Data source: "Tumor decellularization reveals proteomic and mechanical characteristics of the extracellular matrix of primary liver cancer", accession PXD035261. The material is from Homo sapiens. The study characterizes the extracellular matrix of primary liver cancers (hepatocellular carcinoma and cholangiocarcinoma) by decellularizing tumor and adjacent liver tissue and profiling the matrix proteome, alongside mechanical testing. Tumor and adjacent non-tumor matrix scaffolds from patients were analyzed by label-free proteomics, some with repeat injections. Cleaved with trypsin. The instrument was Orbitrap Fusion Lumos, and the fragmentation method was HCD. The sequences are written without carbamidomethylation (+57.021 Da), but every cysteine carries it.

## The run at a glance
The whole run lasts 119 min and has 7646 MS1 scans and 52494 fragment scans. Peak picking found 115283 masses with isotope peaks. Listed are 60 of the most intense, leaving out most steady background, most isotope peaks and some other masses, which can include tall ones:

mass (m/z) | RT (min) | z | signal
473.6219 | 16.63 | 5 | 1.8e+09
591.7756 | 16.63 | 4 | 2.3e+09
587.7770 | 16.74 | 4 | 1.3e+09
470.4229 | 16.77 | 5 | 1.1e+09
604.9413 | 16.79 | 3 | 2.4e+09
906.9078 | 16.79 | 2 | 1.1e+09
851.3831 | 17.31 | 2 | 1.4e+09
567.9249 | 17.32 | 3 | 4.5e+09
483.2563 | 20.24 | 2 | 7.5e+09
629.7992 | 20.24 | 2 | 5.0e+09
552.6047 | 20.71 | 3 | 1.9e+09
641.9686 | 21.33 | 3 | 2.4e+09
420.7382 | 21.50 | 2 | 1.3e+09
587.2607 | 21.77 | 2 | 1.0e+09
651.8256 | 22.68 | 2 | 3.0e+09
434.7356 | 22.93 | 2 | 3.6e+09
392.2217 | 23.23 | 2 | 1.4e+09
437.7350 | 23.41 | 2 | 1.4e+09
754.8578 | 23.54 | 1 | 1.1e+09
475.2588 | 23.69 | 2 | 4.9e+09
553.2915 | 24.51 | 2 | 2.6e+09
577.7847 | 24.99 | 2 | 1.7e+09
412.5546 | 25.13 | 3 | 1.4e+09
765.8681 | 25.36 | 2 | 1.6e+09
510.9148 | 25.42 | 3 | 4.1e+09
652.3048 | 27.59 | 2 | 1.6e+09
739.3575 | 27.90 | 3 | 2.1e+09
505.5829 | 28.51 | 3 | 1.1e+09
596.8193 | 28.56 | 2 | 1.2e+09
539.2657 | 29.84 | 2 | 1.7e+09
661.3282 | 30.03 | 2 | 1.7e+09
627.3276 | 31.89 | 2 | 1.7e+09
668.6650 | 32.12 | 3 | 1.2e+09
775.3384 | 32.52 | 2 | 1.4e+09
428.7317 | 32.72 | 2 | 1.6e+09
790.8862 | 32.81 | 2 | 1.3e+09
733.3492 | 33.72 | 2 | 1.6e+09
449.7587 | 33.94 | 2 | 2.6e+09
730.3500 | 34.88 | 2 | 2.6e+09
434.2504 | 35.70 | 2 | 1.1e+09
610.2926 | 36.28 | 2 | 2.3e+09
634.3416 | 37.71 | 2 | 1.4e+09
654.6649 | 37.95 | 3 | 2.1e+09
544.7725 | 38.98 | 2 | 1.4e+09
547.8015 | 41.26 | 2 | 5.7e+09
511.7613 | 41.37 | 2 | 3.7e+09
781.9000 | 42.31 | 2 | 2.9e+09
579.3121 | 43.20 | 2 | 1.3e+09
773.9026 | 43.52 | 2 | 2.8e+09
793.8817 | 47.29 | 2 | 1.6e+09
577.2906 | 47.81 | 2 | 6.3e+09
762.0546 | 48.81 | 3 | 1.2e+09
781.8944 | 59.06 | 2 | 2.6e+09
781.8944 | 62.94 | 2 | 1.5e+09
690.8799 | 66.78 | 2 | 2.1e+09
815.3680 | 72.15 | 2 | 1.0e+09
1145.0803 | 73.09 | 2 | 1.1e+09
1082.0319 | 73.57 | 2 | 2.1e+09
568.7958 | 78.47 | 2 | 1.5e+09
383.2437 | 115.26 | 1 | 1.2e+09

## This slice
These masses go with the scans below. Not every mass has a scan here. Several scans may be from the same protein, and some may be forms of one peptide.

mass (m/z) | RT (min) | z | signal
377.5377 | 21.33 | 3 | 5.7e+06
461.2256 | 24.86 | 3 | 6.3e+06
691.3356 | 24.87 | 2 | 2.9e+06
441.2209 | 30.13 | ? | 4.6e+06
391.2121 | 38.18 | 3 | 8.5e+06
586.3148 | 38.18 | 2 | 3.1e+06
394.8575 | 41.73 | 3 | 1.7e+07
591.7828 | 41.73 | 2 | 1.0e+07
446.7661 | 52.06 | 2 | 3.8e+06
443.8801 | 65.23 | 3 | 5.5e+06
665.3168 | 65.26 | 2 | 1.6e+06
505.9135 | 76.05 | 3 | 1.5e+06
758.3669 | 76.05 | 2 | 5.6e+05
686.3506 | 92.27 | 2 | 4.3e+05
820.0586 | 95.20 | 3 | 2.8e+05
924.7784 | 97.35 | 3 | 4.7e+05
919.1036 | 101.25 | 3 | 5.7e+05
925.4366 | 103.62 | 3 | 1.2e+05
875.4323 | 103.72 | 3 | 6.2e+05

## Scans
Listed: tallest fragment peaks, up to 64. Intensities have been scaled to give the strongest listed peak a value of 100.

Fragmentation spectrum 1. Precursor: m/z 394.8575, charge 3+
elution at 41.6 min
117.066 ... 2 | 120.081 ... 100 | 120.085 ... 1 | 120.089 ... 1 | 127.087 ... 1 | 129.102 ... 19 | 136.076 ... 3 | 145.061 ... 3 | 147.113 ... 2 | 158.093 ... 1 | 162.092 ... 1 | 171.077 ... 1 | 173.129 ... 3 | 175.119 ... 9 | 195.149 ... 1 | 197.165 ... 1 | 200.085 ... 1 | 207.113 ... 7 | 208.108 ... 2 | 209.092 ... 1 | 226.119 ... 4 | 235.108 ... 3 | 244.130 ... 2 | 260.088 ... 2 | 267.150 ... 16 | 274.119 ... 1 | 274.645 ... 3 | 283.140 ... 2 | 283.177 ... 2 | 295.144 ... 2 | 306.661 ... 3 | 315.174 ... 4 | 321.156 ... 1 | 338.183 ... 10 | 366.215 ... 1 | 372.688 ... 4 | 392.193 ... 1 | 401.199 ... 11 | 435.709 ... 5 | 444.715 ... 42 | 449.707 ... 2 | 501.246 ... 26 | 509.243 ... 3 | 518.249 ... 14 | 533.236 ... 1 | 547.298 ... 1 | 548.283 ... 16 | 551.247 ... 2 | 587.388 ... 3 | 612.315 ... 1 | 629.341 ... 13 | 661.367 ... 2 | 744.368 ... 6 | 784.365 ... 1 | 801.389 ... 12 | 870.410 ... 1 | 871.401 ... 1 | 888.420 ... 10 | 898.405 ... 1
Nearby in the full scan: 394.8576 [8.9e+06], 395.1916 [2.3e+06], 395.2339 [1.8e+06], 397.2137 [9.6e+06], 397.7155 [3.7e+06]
Best candidate: FFSGDKYYR 99%
Assignments:
  175.119 y1
  338.183 y2
  501.246 y3
  629.341 y4
  315.174 y4^2
  744.368 y5
  372.688 y5^2
  801.389 y6
  401.199 y6^2
  888.420 y7
  444.715 y7^2
  518.249 y8^2
  295.144 b2
  158.093 y1-17
  321.156 y2-17
  612.315 y4-17
  306.661 y4-17^2
  784.365 y6-17
  392.193 y6-18^2
  870.410 y7-18
  871.401 y7-17
  435.709 y7-18^2
  509.243 y8-18^2
  267.150 a2
  117.066 int(SG-28)
  145.061 int(SG)
  207.113 int(FS-28)
  235.108 int(FS)
  244.130 int(DK)
  260.088 int(SGD)
  120.081 imm. F
  136.076 imm. Y

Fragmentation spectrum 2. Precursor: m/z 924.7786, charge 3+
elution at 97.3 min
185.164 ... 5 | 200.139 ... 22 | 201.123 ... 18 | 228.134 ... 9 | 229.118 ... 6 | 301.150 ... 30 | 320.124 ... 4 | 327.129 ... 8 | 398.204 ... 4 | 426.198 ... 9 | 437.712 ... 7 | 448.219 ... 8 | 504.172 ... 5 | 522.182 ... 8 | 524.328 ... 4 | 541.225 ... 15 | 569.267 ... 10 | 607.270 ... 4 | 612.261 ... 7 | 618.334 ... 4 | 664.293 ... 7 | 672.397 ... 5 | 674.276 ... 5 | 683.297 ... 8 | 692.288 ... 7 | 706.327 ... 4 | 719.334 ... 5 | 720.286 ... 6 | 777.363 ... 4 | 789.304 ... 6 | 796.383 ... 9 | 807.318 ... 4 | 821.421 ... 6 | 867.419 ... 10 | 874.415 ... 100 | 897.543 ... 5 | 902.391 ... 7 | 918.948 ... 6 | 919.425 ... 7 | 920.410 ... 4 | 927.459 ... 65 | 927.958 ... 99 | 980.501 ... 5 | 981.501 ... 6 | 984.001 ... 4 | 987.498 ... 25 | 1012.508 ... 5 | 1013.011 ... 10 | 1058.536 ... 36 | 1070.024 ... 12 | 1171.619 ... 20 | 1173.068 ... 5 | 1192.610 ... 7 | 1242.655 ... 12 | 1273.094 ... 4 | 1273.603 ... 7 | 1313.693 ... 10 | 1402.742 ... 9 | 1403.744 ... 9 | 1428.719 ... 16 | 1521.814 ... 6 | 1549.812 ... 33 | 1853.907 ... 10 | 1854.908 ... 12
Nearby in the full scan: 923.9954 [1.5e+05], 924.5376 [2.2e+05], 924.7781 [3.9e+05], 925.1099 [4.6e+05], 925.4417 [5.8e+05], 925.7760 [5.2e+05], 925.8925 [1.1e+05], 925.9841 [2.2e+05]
Best candidate: NISDGFDGIPDNVDAALALPAHSYSGR 99%
Assignments:
  569.267 y5
  706.327 y6
  777.363 y7
  874.415 y8
  437.712 y8^2
  987.498 y9
  1058.536 y10
  1171.619 y11
  1242.655 y12
  1313.693 y13
  1428.719 y14
  821.421 y16^2
  1853.907 y18
  927.459 y18^2
  984.001 y19^2
  1012.508 y20^2
  1070.024 y21^2
  1273.094 y25^2
  228.134 b2
  918.948 y18-17^2
  789.304 b8-17
  902.391 b9-17
  200.139 a2
  201.123 int(IS)
  320.124 int(DGF)
  327.129 int(PDN)
  426.198 int(PDNV)
  541.225 int(PDNVD)
  612.261 int(PDNVDA)
  927.958 y18^2 M+1
  1013.011 y20^2 M+1
  1273.603 y25^2 M+1
  1854.908 y18 M+1

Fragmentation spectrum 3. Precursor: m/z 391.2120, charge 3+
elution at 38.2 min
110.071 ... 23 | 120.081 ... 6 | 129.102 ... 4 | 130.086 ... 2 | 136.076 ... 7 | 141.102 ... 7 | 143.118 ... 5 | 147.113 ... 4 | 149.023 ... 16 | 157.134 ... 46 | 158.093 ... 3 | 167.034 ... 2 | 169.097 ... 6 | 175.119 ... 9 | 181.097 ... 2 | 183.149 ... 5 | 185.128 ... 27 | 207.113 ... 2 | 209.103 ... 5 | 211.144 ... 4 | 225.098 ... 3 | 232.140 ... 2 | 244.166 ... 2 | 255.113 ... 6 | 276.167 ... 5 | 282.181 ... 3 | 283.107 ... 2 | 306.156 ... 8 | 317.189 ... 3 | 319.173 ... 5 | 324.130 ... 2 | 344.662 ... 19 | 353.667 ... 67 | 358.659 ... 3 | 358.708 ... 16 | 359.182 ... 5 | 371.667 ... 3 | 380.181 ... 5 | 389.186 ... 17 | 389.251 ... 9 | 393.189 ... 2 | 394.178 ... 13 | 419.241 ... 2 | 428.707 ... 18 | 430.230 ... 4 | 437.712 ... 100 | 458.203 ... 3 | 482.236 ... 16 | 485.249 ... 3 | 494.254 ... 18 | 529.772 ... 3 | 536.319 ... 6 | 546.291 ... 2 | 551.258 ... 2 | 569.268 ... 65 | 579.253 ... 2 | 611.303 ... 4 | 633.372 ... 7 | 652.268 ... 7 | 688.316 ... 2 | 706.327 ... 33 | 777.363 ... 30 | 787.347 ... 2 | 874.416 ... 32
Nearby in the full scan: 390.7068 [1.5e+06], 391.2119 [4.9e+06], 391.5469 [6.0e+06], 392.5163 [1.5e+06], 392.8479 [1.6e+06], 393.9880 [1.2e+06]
Compared with scan 2, the neutral mass is about 1600.70 Da lighter. Recurring here: scan 2's y5, y6, y7, y8 and y8^2.
Best candidate: LALPAHSYSGR 99%
Assignments:
  175.119 y1
  232.140 y2
  319.173 y3
  482.236 y4
  569.268 y5
  706.327 y6
  353.667 y6^2
  777.363 y7
  389.186 y7^2
  874.416 y8
  437.712 y8^2
  494.254 y9^2
  529.772 y10^2
  185.128 b2
  158.093 y1-17
  551.258 y5-18
  688.316 y6-18
  344.662 y6-18^2
  380.181 y7-18^2
  428.707 y8-18^2
  485.249 y9-18^2
  157.134 a2
  141.102 int(PA-28)
  169.097 int(PA)
  183.149 int(LP-28)
  209.103 int(AH)
  211.144 int(LP)
  225.098 int(HS)
  282.181 int(ALP)
  306.156 int(PAH)
  393.189 int(PAHS)
  419.241 int(LPAH)
  110.071 imm. H
  136.076 imm. Y

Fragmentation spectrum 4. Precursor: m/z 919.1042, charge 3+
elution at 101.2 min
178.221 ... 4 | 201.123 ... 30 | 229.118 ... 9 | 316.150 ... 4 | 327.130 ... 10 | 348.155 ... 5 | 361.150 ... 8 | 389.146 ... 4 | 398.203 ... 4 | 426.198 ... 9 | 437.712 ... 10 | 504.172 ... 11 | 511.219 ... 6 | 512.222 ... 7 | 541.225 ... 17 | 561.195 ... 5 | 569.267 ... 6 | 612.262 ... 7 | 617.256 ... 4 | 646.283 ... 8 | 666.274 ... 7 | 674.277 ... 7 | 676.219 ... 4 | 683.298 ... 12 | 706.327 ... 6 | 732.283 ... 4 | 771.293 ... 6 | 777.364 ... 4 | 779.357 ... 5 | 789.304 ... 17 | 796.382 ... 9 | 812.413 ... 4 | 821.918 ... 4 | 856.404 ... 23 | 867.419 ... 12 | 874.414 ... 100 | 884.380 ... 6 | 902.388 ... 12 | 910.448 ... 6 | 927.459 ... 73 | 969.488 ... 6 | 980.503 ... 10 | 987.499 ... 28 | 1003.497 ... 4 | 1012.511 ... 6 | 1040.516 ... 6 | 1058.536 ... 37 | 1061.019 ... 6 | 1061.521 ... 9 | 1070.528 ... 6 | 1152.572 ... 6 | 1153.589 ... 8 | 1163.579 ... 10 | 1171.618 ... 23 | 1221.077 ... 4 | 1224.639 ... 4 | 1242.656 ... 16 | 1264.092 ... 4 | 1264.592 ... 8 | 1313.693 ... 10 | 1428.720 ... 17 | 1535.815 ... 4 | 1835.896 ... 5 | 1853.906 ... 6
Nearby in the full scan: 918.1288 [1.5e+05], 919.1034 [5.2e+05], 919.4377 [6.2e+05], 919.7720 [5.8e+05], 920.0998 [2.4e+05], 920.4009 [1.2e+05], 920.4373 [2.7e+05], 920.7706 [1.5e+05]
Best candidate: N[Ammonia-loss]ISDGFDGIPDNVDAALALPAHSYSGR 25%; or something else 75%
Assignments:
  569.267 y5
  706.327 y6
  777.364 y7
  874.414 y8
  437.712 y8^2
  987.499 y9
  1058.536 y10
  1171.618 y11
  1242.656 y12
  1313.693 y13
  1428.720 y14
  1853.906 y18
  927.459 y18^2
  1012.511 y20^2
  617.256 b6
  732.283 b7
  789.304 b8
  902.388 b9
  856.404 y8-18
  969.488 y9-18
  1040.516 y10-18
  1224.639 y12-18
  812.413 y16-18^2
  1835.896 y18-18
  1003.497 y20-18^2
  1061.019 y21-18^2
  1061.521 y21-17^2
  1221.077 y24-17^2
  1264.092 y25-18^2
  1264.592 y25-17^2
  771.293 b8-18
  884.380 b9-18
  201.123 int(IS)
  316.150 int(ISD)
  327.130 int(PDN)
  426.198 int(PDNV)
  541.225 int(PDNVD)
  612.262 int(PDNVDA)

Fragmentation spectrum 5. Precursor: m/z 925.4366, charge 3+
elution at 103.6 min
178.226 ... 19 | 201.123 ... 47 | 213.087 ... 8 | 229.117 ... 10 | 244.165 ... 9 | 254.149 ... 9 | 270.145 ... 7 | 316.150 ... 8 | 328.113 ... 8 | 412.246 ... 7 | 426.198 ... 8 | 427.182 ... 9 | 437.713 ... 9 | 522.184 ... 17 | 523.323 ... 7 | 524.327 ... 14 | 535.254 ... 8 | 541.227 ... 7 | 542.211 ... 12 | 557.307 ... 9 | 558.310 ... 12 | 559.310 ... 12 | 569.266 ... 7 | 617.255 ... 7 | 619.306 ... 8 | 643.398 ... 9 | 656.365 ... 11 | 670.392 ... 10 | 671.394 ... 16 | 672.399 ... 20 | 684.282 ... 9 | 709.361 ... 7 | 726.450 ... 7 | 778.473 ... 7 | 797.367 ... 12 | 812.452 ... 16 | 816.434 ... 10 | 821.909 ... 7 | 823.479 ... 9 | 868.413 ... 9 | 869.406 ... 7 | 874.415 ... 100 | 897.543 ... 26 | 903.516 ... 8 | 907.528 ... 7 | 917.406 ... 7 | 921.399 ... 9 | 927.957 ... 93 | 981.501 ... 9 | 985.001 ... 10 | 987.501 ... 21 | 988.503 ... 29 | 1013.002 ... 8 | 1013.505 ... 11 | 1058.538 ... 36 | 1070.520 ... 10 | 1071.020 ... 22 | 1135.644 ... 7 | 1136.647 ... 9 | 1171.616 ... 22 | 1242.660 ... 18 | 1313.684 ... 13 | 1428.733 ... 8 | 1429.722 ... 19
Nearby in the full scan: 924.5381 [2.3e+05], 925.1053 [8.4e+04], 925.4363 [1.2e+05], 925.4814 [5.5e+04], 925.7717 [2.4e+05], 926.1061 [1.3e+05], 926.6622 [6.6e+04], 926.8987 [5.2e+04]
Relative to scan 2, this peptide measures about 1.97 Da heavier. The peaks in common include scan 2's y8, y8^2, y9, y10, y11, y12, y13 and y14.
Best candidate: N[Deamidated]ISDGFDGIPDN[Deamidated]VDAALALPAHSYSGR 95%
Assignments:
  569.266 y5
  874.415 y8
  437.713 y8^2
  987.501 y9
  1058.538 y10
  1171.616 y11
  1242.660 y12
  1313.684 y13
  1428.733 y14
  821.909 y16^2
  927.957 y18^2
  1013.002 y20^2
  1070.520 y21^2
  229.117 b2
  316.150 b3
  617.255 b6-18
  201.123 a2
  213.087 int(PD)
  328.113 int(PDN[Deamidated])
  427.182 int(PDN[Deamidated]V)
  542.211 int(PDN[Deamidated]VD)
  1013.505 y20^2 M+1
  1071.020 y21^2 M+1

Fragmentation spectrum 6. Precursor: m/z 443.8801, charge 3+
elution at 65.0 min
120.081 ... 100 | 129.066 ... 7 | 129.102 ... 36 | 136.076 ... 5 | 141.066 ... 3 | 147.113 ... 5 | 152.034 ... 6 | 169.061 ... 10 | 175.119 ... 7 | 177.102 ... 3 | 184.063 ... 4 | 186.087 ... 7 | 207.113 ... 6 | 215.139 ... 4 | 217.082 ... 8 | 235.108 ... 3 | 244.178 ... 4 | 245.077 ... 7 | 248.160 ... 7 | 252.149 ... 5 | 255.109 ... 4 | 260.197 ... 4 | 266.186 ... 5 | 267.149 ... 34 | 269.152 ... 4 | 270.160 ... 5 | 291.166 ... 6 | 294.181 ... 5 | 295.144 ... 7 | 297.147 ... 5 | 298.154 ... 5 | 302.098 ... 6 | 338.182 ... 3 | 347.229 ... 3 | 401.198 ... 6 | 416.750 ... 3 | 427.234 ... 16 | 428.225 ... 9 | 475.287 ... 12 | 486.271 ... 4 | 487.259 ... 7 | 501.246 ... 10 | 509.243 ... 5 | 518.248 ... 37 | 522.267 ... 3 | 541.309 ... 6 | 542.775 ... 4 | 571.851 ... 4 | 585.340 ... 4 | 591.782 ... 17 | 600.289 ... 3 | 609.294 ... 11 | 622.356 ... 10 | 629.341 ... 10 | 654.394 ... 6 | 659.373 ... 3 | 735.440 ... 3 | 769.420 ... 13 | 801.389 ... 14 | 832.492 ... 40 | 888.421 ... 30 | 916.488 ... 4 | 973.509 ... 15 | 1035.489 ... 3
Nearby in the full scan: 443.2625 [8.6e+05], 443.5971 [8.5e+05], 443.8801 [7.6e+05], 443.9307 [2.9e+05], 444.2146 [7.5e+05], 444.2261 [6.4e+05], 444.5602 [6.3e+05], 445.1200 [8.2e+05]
Relative to scan 1, the neutral mass is about 147.07 Da heavier. Shared peaks include that scan's y1, y2, y3, y4, y6, y6^2, y7 and y8^2.
Best candidate: FFFSGDKYYR 99%
Assignments:
  175.119 y1
  338.182 y2
  501.246 y3
  629.341 y4
  801.389 y6
  401.198 y6^2
  888.421 y7
  1035.489 y8
  518.248 y8^2
  591.782 y9^2
  295.144 b2
  509.243 y8-18^2
  267.149 a2
  207.113 int(FS-28)
  235.108 int(FS)
  120.081 imm. F
  136.076 imm. Y

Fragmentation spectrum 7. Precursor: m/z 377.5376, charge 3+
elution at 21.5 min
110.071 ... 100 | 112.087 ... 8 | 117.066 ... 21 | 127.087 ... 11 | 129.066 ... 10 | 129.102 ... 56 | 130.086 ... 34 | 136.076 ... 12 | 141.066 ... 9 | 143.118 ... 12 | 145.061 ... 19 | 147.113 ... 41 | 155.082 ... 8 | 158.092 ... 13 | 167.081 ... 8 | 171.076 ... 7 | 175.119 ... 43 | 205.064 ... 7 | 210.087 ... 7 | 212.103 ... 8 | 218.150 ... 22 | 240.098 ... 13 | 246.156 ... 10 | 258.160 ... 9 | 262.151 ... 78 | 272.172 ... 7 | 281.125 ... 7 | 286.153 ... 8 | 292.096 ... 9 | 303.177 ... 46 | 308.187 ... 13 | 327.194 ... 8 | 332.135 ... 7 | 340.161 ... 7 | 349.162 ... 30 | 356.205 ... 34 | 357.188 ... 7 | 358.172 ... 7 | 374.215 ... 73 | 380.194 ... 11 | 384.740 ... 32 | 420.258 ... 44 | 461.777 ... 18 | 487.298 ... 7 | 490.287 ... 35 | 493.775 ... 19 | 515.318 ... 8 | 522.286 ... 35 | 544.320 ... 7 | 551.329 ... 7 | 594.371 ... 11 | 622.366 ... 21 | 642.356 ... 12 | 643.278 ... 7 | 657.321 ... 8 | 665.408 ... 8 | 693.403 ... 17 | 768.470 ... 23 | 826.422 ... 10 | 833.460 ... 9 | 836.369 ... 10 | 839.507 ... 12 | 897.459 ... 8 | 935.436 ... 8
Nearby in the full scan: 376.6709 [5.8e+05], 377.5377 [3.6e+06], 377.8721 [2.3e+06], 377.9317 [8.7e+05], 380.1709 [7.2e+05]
Best candidate: SGM[Oxidation]APRPSLAK 99%
Assignments:
  147.113 y1
  218.150 y2
  515.318 y5
  258.160 y5^2
  768.470 y7
  384.740 y7^2
  839.507 y8
  420.258 y8^2
  493.775 y9^2
  522.286 y10^2
  145.061 b2
  292.096 b3
  129.102 y1-18
  130.086 y1-17
  461.777 y9-64^2
  490.287 y10-64^2
  117.066 a2
  356.205 parent-64^3
  551.329 int(PRPSL)
  622.366 int(PRPSLA)
  112.087 imm. R-17

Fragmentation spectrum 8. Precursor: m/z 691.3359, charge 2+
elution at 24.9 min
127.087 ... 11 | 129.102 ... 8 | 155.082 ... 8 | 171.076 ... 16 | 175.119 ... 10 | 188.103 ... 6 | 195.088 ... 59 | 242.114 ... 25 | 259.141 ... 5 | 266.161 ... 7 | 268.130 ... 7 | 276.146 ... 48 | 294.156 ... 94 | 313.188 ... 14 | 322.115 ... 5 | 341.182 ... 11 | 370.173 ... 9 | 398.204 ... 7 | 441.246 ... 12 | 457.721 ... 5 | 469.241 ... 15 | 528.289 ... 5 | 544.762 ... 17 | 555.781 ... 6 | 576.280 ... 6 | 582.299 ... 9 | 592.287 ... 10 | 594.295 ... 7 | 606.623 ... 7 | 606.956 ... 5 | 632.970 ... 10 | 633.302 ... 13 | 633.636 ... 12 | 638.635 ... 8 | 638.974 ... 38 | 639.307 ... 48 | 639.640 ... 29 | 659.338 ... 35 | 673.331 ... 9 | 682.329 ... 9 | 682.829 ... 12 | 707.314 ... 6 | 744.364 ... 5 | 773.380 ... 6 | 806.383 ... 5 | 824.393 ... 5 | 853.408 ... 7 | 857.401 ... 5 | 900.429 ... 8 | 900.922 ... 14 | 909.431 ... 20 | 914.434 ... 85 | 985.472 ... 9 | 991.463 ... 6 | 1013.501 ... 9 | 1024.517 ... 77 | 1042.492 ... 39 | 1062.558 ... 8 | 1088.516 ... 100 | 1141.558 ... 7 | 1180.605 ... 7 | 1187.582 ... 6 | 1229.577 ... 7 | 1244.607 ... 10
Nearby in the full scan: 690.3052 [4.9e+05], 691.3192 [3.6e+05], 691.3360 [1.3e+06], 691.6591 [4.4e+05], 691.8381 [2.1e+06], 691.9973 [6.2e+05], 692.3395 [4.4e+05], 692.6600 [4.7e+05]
Best candidate: HGVPGQVDAAM[Oxidation]AGR 99%
Assignments:
  175.119 y1
  592.287 y6
  707.314 y7
  806.383 y8
  991.463 y10
  1088.516 y11
  544.762 y11^2
  1187.582 y12
  594.295 y12^2
  1244.607 y13
  195.088 b2
  294.156 b3
  528.289 y6-64
  1024.517 y11-64
  1180.605 y13-64
  276.146 b3-18
  266.161 a3
  659.338 parent-64^2
  682.329 parent-18^2
  682.829 parent-17^2
  127.087 int(PG-28)
  155.082 int(PG)

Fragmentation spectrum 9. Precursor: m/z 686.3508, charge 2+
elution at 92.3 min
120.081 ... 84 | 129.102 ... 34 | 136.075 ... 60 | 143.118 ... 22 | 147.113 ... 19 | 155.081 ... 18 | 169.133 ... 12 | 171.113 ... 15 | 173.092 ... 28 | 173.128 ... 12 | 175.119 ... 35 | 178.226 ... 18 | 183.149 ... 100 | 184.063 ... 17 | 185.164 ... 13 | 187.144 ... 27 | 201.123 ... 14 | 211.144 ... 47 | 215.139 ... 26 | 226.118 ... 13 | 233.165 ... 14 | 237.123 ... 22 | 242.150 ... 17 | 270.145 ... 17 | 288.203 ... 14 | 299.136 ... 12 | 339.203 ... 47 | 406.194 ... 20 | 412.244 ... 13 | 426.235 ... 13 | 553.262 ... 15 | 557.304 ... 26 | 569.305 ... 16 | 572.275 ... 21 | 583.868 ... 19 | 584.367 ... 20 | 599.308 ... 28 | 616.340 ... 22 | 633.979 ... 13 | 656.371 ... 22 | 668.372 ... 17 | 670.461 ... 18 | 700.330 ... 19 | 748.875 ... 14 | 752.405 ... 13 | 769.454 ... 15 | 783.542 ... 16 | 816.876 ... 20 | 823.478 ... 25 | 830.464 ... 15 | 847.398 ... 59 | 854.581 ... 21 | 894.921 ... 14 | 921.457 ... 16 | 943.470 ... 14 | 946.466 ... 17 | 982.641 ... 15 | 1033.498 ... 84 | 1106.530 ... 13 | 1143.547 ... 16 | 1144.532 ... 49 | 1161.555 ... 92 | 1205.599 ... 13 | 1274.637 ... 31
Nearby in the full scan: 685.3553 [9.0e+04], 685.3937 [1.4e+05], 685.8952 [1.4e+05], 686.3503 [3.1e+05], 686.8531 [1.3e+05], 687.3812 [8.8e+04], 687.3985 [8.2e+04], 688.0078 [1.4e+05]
Best candidate: PIQSVFFFSGDK 99%
Assignments:
  147.113 y1
  406.194 y4
  553.262 y5
  700.330 y6
  847.398 y7
  946.466 y8
  1033.498 y9
  1161.555 y10
  1274.637 y11
  211.144 b2
  339.203 b3
  426.235 b4
  129.102 y1-18
  1143.547 y10-18
  1144.532 y10-17
  572.275 y10-18^2
  183.149 a2
  242.150 int(IQ)
  120.081 imm. F

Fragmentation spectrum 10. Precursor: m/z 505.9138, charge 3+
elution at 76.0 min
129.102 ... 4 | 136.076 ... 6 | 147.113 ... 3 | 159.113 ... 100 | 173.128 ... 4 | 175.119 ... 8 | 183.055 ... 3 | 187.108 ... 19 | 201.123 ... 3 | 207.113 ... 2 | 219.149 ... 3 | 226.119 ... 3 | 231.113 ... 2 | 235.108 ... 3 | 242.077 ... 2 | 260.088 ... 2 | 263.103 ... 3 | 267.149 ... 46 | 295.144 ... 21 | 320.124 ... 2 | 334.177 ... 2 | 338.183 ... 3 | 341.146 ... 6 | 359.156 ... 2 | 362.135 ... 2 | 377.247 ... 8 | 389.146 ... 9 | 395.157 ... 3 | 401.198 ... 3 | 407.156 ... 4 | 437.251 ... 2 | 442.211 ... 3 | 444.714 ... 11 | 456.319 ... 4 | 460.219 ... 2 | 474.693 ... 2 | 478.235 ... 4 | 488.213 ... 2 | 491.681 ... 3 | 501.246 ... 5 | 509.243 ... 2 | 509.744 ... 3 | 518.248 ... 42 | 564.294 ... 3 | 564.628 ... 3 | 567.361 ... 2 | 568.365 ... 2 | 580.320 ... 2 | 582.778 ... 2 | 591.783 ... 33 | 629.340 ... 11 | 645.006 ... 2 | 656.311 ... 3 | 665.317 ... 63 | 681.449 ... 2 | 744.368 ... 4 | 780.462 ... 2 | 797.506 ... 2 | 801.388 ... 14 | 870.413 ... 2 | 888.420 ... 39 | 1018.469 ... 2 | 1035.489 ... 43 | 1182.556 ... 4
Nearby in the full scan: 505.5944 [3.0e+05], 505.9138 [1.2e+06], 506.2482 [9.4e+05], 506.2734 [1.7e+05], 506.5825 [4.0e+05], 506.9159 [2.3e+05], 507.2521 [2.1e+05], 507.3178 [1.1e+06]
Compared with scan 6, this peptide measures about 186.10 Da heavier. The peaks in common include that scan's y3, y4, y6, y6^2, y7, y8, y8^2 and y9^2.
Best candidate: SVFFFSGDKYYR 99%
Assignments:
  175.119 y1
  338.183 y2
  501.246 y3
  629.340 y4
  744.368 y5
  801.388 y6
  401.198 y6^2
  888.420 y7
  444.714 y7^2
  1035.489 y8
  518.248 y8^2
  1182.556 y9
  591.783 y9^2
  665.317 y10^2
  187.108 b2
  334.177 b3
  870.413 y7-18
  1018.469 y8-17
  509.243 y8-18^2
  582.778 y9-18^2
  656.311 y10-18^2
  159.113 a2
  207.113 int(FS-28)
  235.108 int(FS)
  242.077 int(SGD-18)
  260.088 int(SGD)
  267.149 int(FF-28)
  295.144 int(FF)
  407.156 int(FSGD)
  442.211 int(FFF)
  136.076 imm. Y

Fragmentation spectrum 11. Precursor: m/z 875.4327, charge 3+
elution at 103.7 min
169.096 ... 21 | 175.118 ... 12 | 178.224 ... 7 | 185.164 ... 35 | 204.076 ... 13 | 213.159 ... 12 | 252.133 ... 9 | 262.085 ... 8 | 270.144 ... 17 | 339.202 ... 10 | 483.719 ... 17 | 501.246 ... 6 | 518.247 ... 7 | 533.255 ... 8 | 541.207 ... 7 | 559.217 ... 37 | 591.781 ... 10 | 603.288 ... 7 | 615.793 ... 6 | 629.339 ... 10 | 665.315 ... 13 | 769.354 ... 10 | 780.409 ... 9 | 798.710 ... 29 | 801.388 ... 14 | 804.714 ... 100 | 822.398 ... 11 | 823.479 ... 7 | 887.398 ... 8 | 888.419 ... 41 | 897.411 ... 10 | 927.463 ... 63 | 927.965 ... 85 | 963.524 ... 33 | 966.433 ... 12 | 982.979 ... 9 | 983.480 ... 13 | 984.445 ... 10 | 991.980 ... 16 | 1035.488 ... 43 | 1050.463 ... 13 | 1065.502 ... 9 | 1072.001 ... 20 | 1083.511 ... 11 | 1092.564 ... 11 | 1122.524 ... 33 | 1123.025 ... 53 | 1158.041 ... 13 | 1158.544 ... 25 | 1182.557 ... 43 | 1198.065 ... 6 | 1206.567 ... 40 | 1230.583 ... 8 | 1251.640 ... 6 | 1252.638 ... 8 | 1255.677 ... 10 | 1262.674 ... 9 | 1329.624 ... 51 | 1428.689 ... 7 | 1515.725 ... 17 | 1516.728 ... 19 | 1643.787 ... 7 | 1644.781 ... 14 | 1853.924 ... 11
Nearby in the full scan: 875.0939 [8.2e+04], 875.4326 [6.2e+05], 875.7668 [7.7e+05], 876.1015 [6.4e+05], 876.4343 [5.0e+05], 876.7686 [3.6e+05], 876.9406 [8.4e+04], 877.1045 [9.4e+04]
Against scan 10, the neutral mass is about 1108.56 Da heavier. The peaks in common include that scan's y4, y6, y7, y8, y8^2, y9, y9^2 and y10^2.
Best candidate: LVPATCEPIQSVFFFSGDKYYR 99%
Assignments:
  175.118 y1
  501.246 y3
  629.339 y4
  801.388 y6
  888.419 y7
  1035.488 y8
  518.247 y8^2
  1182.557 y9
  591.781 y9^2
  1329.624 y10
  665.315 y10^2
  1428.689 y11
  1515.725 y12
  1643.787 y13
  822.398 y13^2
  1853.924 y15
  927.463 y15^2
  991.980 y16^2
  1072.001 y17^2
  1122.524 y18^2
  1158.041 y19^2
  1206.567 y20^2
  804.714 y20^3
  213.159 b2
  982.979 y16-18^2
  983.480 y16-17^2
  1198.065 y20-17^2
  185.164 a2
  169.096 int(PA)
  252.133 int(PAT-18)
  262.085 int(TC)
  270.144 int(PAT)
  339.202 int(PIQ)
  559.217 int(PATCE)
  927.965 y15^2 M+1
  1123.025 y18^2 M+1
  1158.544 y19^2 M+1
  1516.728 y12 M+1
  1644.781 y13 M+1

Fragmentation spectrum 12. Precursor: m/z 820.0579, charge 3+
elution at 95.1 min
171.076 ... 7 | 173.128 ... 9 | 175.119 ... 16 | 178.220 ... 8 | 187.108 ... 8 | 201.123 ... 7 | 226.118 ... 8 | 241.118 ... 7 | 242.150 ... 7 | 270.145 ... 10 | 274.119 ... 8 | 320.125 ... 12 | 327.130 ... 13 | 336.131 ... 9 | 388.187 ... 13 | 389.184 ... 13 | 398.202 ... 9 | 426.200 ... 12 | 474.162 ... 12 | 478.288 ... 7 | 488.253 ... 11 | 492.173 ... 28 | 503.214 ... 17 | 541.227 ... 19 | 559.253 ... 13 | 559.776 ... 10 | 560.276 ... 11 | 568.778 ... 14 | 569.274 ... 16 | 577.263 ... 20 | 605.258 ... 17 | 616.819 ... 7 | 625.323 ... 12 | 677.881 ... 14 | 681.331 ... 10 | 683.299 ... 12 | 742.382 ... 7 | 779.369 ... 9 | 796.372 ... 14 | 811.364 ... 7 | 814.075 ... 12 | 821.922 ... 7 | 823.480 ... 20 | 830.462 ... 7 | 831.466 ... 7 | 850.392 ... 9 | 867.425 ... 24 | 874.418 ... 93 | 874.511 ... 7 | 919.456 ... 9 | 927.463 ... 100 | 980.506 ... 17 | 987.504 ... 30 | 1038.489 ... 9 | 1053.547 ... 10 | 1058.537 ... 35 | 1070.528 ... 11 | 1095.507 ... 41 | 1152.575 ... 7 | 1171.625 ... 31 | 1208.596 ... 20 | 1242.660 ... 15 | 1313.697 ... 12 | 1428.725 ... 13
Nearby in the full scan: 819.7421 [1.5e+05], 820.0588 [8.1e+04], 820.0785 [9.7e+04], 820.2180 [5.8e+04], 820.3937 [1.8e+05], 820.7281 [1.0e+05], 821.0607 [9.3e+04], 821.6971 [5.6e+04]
Relative to scan 2, this peptide measures about 314.16 Da lighter. The peaks in common include that scan's y8, y9, y10, y11, y12, y13, y14 and y18^2.
Best candidate: DGFDGIPDNVDAALALPAHSYSGR 99%
Assignments:
  175.119 y1
  569.274 y5
  389.184 y7^2
  874.418 y8
  987.504 y9
  1058.537 y10
  1171.625 y11
  1242.660 y12
  1313.697 y13
  1428.725 y14
  927.463 y18^2
  320.125 b3
  492.173 b5
  605.258 b6
  474.162 b5-18
  577.263 a6
  327.130 int(PDN)
  426.200 int(PDNV)
  541.227 int(PDNVD)

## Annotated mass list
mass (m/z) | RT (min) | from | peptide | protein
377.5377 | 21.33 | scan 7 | SGM[Oxidation]APRPSLAK | VTN
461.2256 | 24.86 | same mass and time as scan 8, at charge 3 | HGVPGQVDAAM[Oxidation]AGR | VTN
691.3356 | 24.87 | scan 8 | HGVPGQVDAAM[Oxidation]AGR | VTN
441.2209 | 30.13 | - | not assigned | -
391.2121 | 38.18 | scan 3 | LALPAHSYSGR | VTN
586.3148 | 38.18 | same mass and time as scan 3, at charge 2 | LALPAHSYSGR | VTN
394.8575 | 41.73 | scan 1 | FFSGDKYYR | VTN
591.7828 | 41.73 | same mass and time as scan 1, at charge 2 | FFSGDKYYR | VTN
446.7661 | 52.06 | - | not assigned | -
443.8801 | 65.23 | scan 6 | FFFSGDKYYR | VTN
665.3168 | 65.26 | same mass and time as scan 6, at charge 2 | FFFSGDKYYR | VTN
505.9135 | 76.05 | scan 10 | SVFFFSGDKYYR | VTN
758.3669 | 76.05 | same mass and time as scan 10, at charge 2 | SVFFFSGDKYYR | VTN
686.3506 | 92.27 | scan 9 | PIQSVFFFSGDK | VTN
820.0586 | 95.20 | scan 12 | DGFDGIPDNVDAALALPAHSYSGR | VTN
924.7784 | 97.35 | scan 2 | NISDGFDGIPDNVDAALALPAHSYSGR | VTN
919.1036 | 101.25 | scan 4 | N[Ammonia-loss]ISDGFDGIPDNVDAALALPAHSYSGR (only a guess) | VTN, if the peptide is right
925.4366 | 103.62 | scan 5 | N[Deamidated]ISDGFDGIPDN[Deamidated]VDAALALPAHSYSGR | VTN
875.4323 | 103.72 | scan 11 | LVPATCEPIQSVFFFSGDKYYR | VTN

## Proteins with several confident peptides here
- Scans 1, 2, 3, 5, 6, 7, 8, 9, 10, 11 and 12: 10 peptides of Vitronectin (VTN, P04004). These scans cover residues 242-268, 340-353, 357-367 and 425-446 of its 478 residues. Scan 4 may belong here too.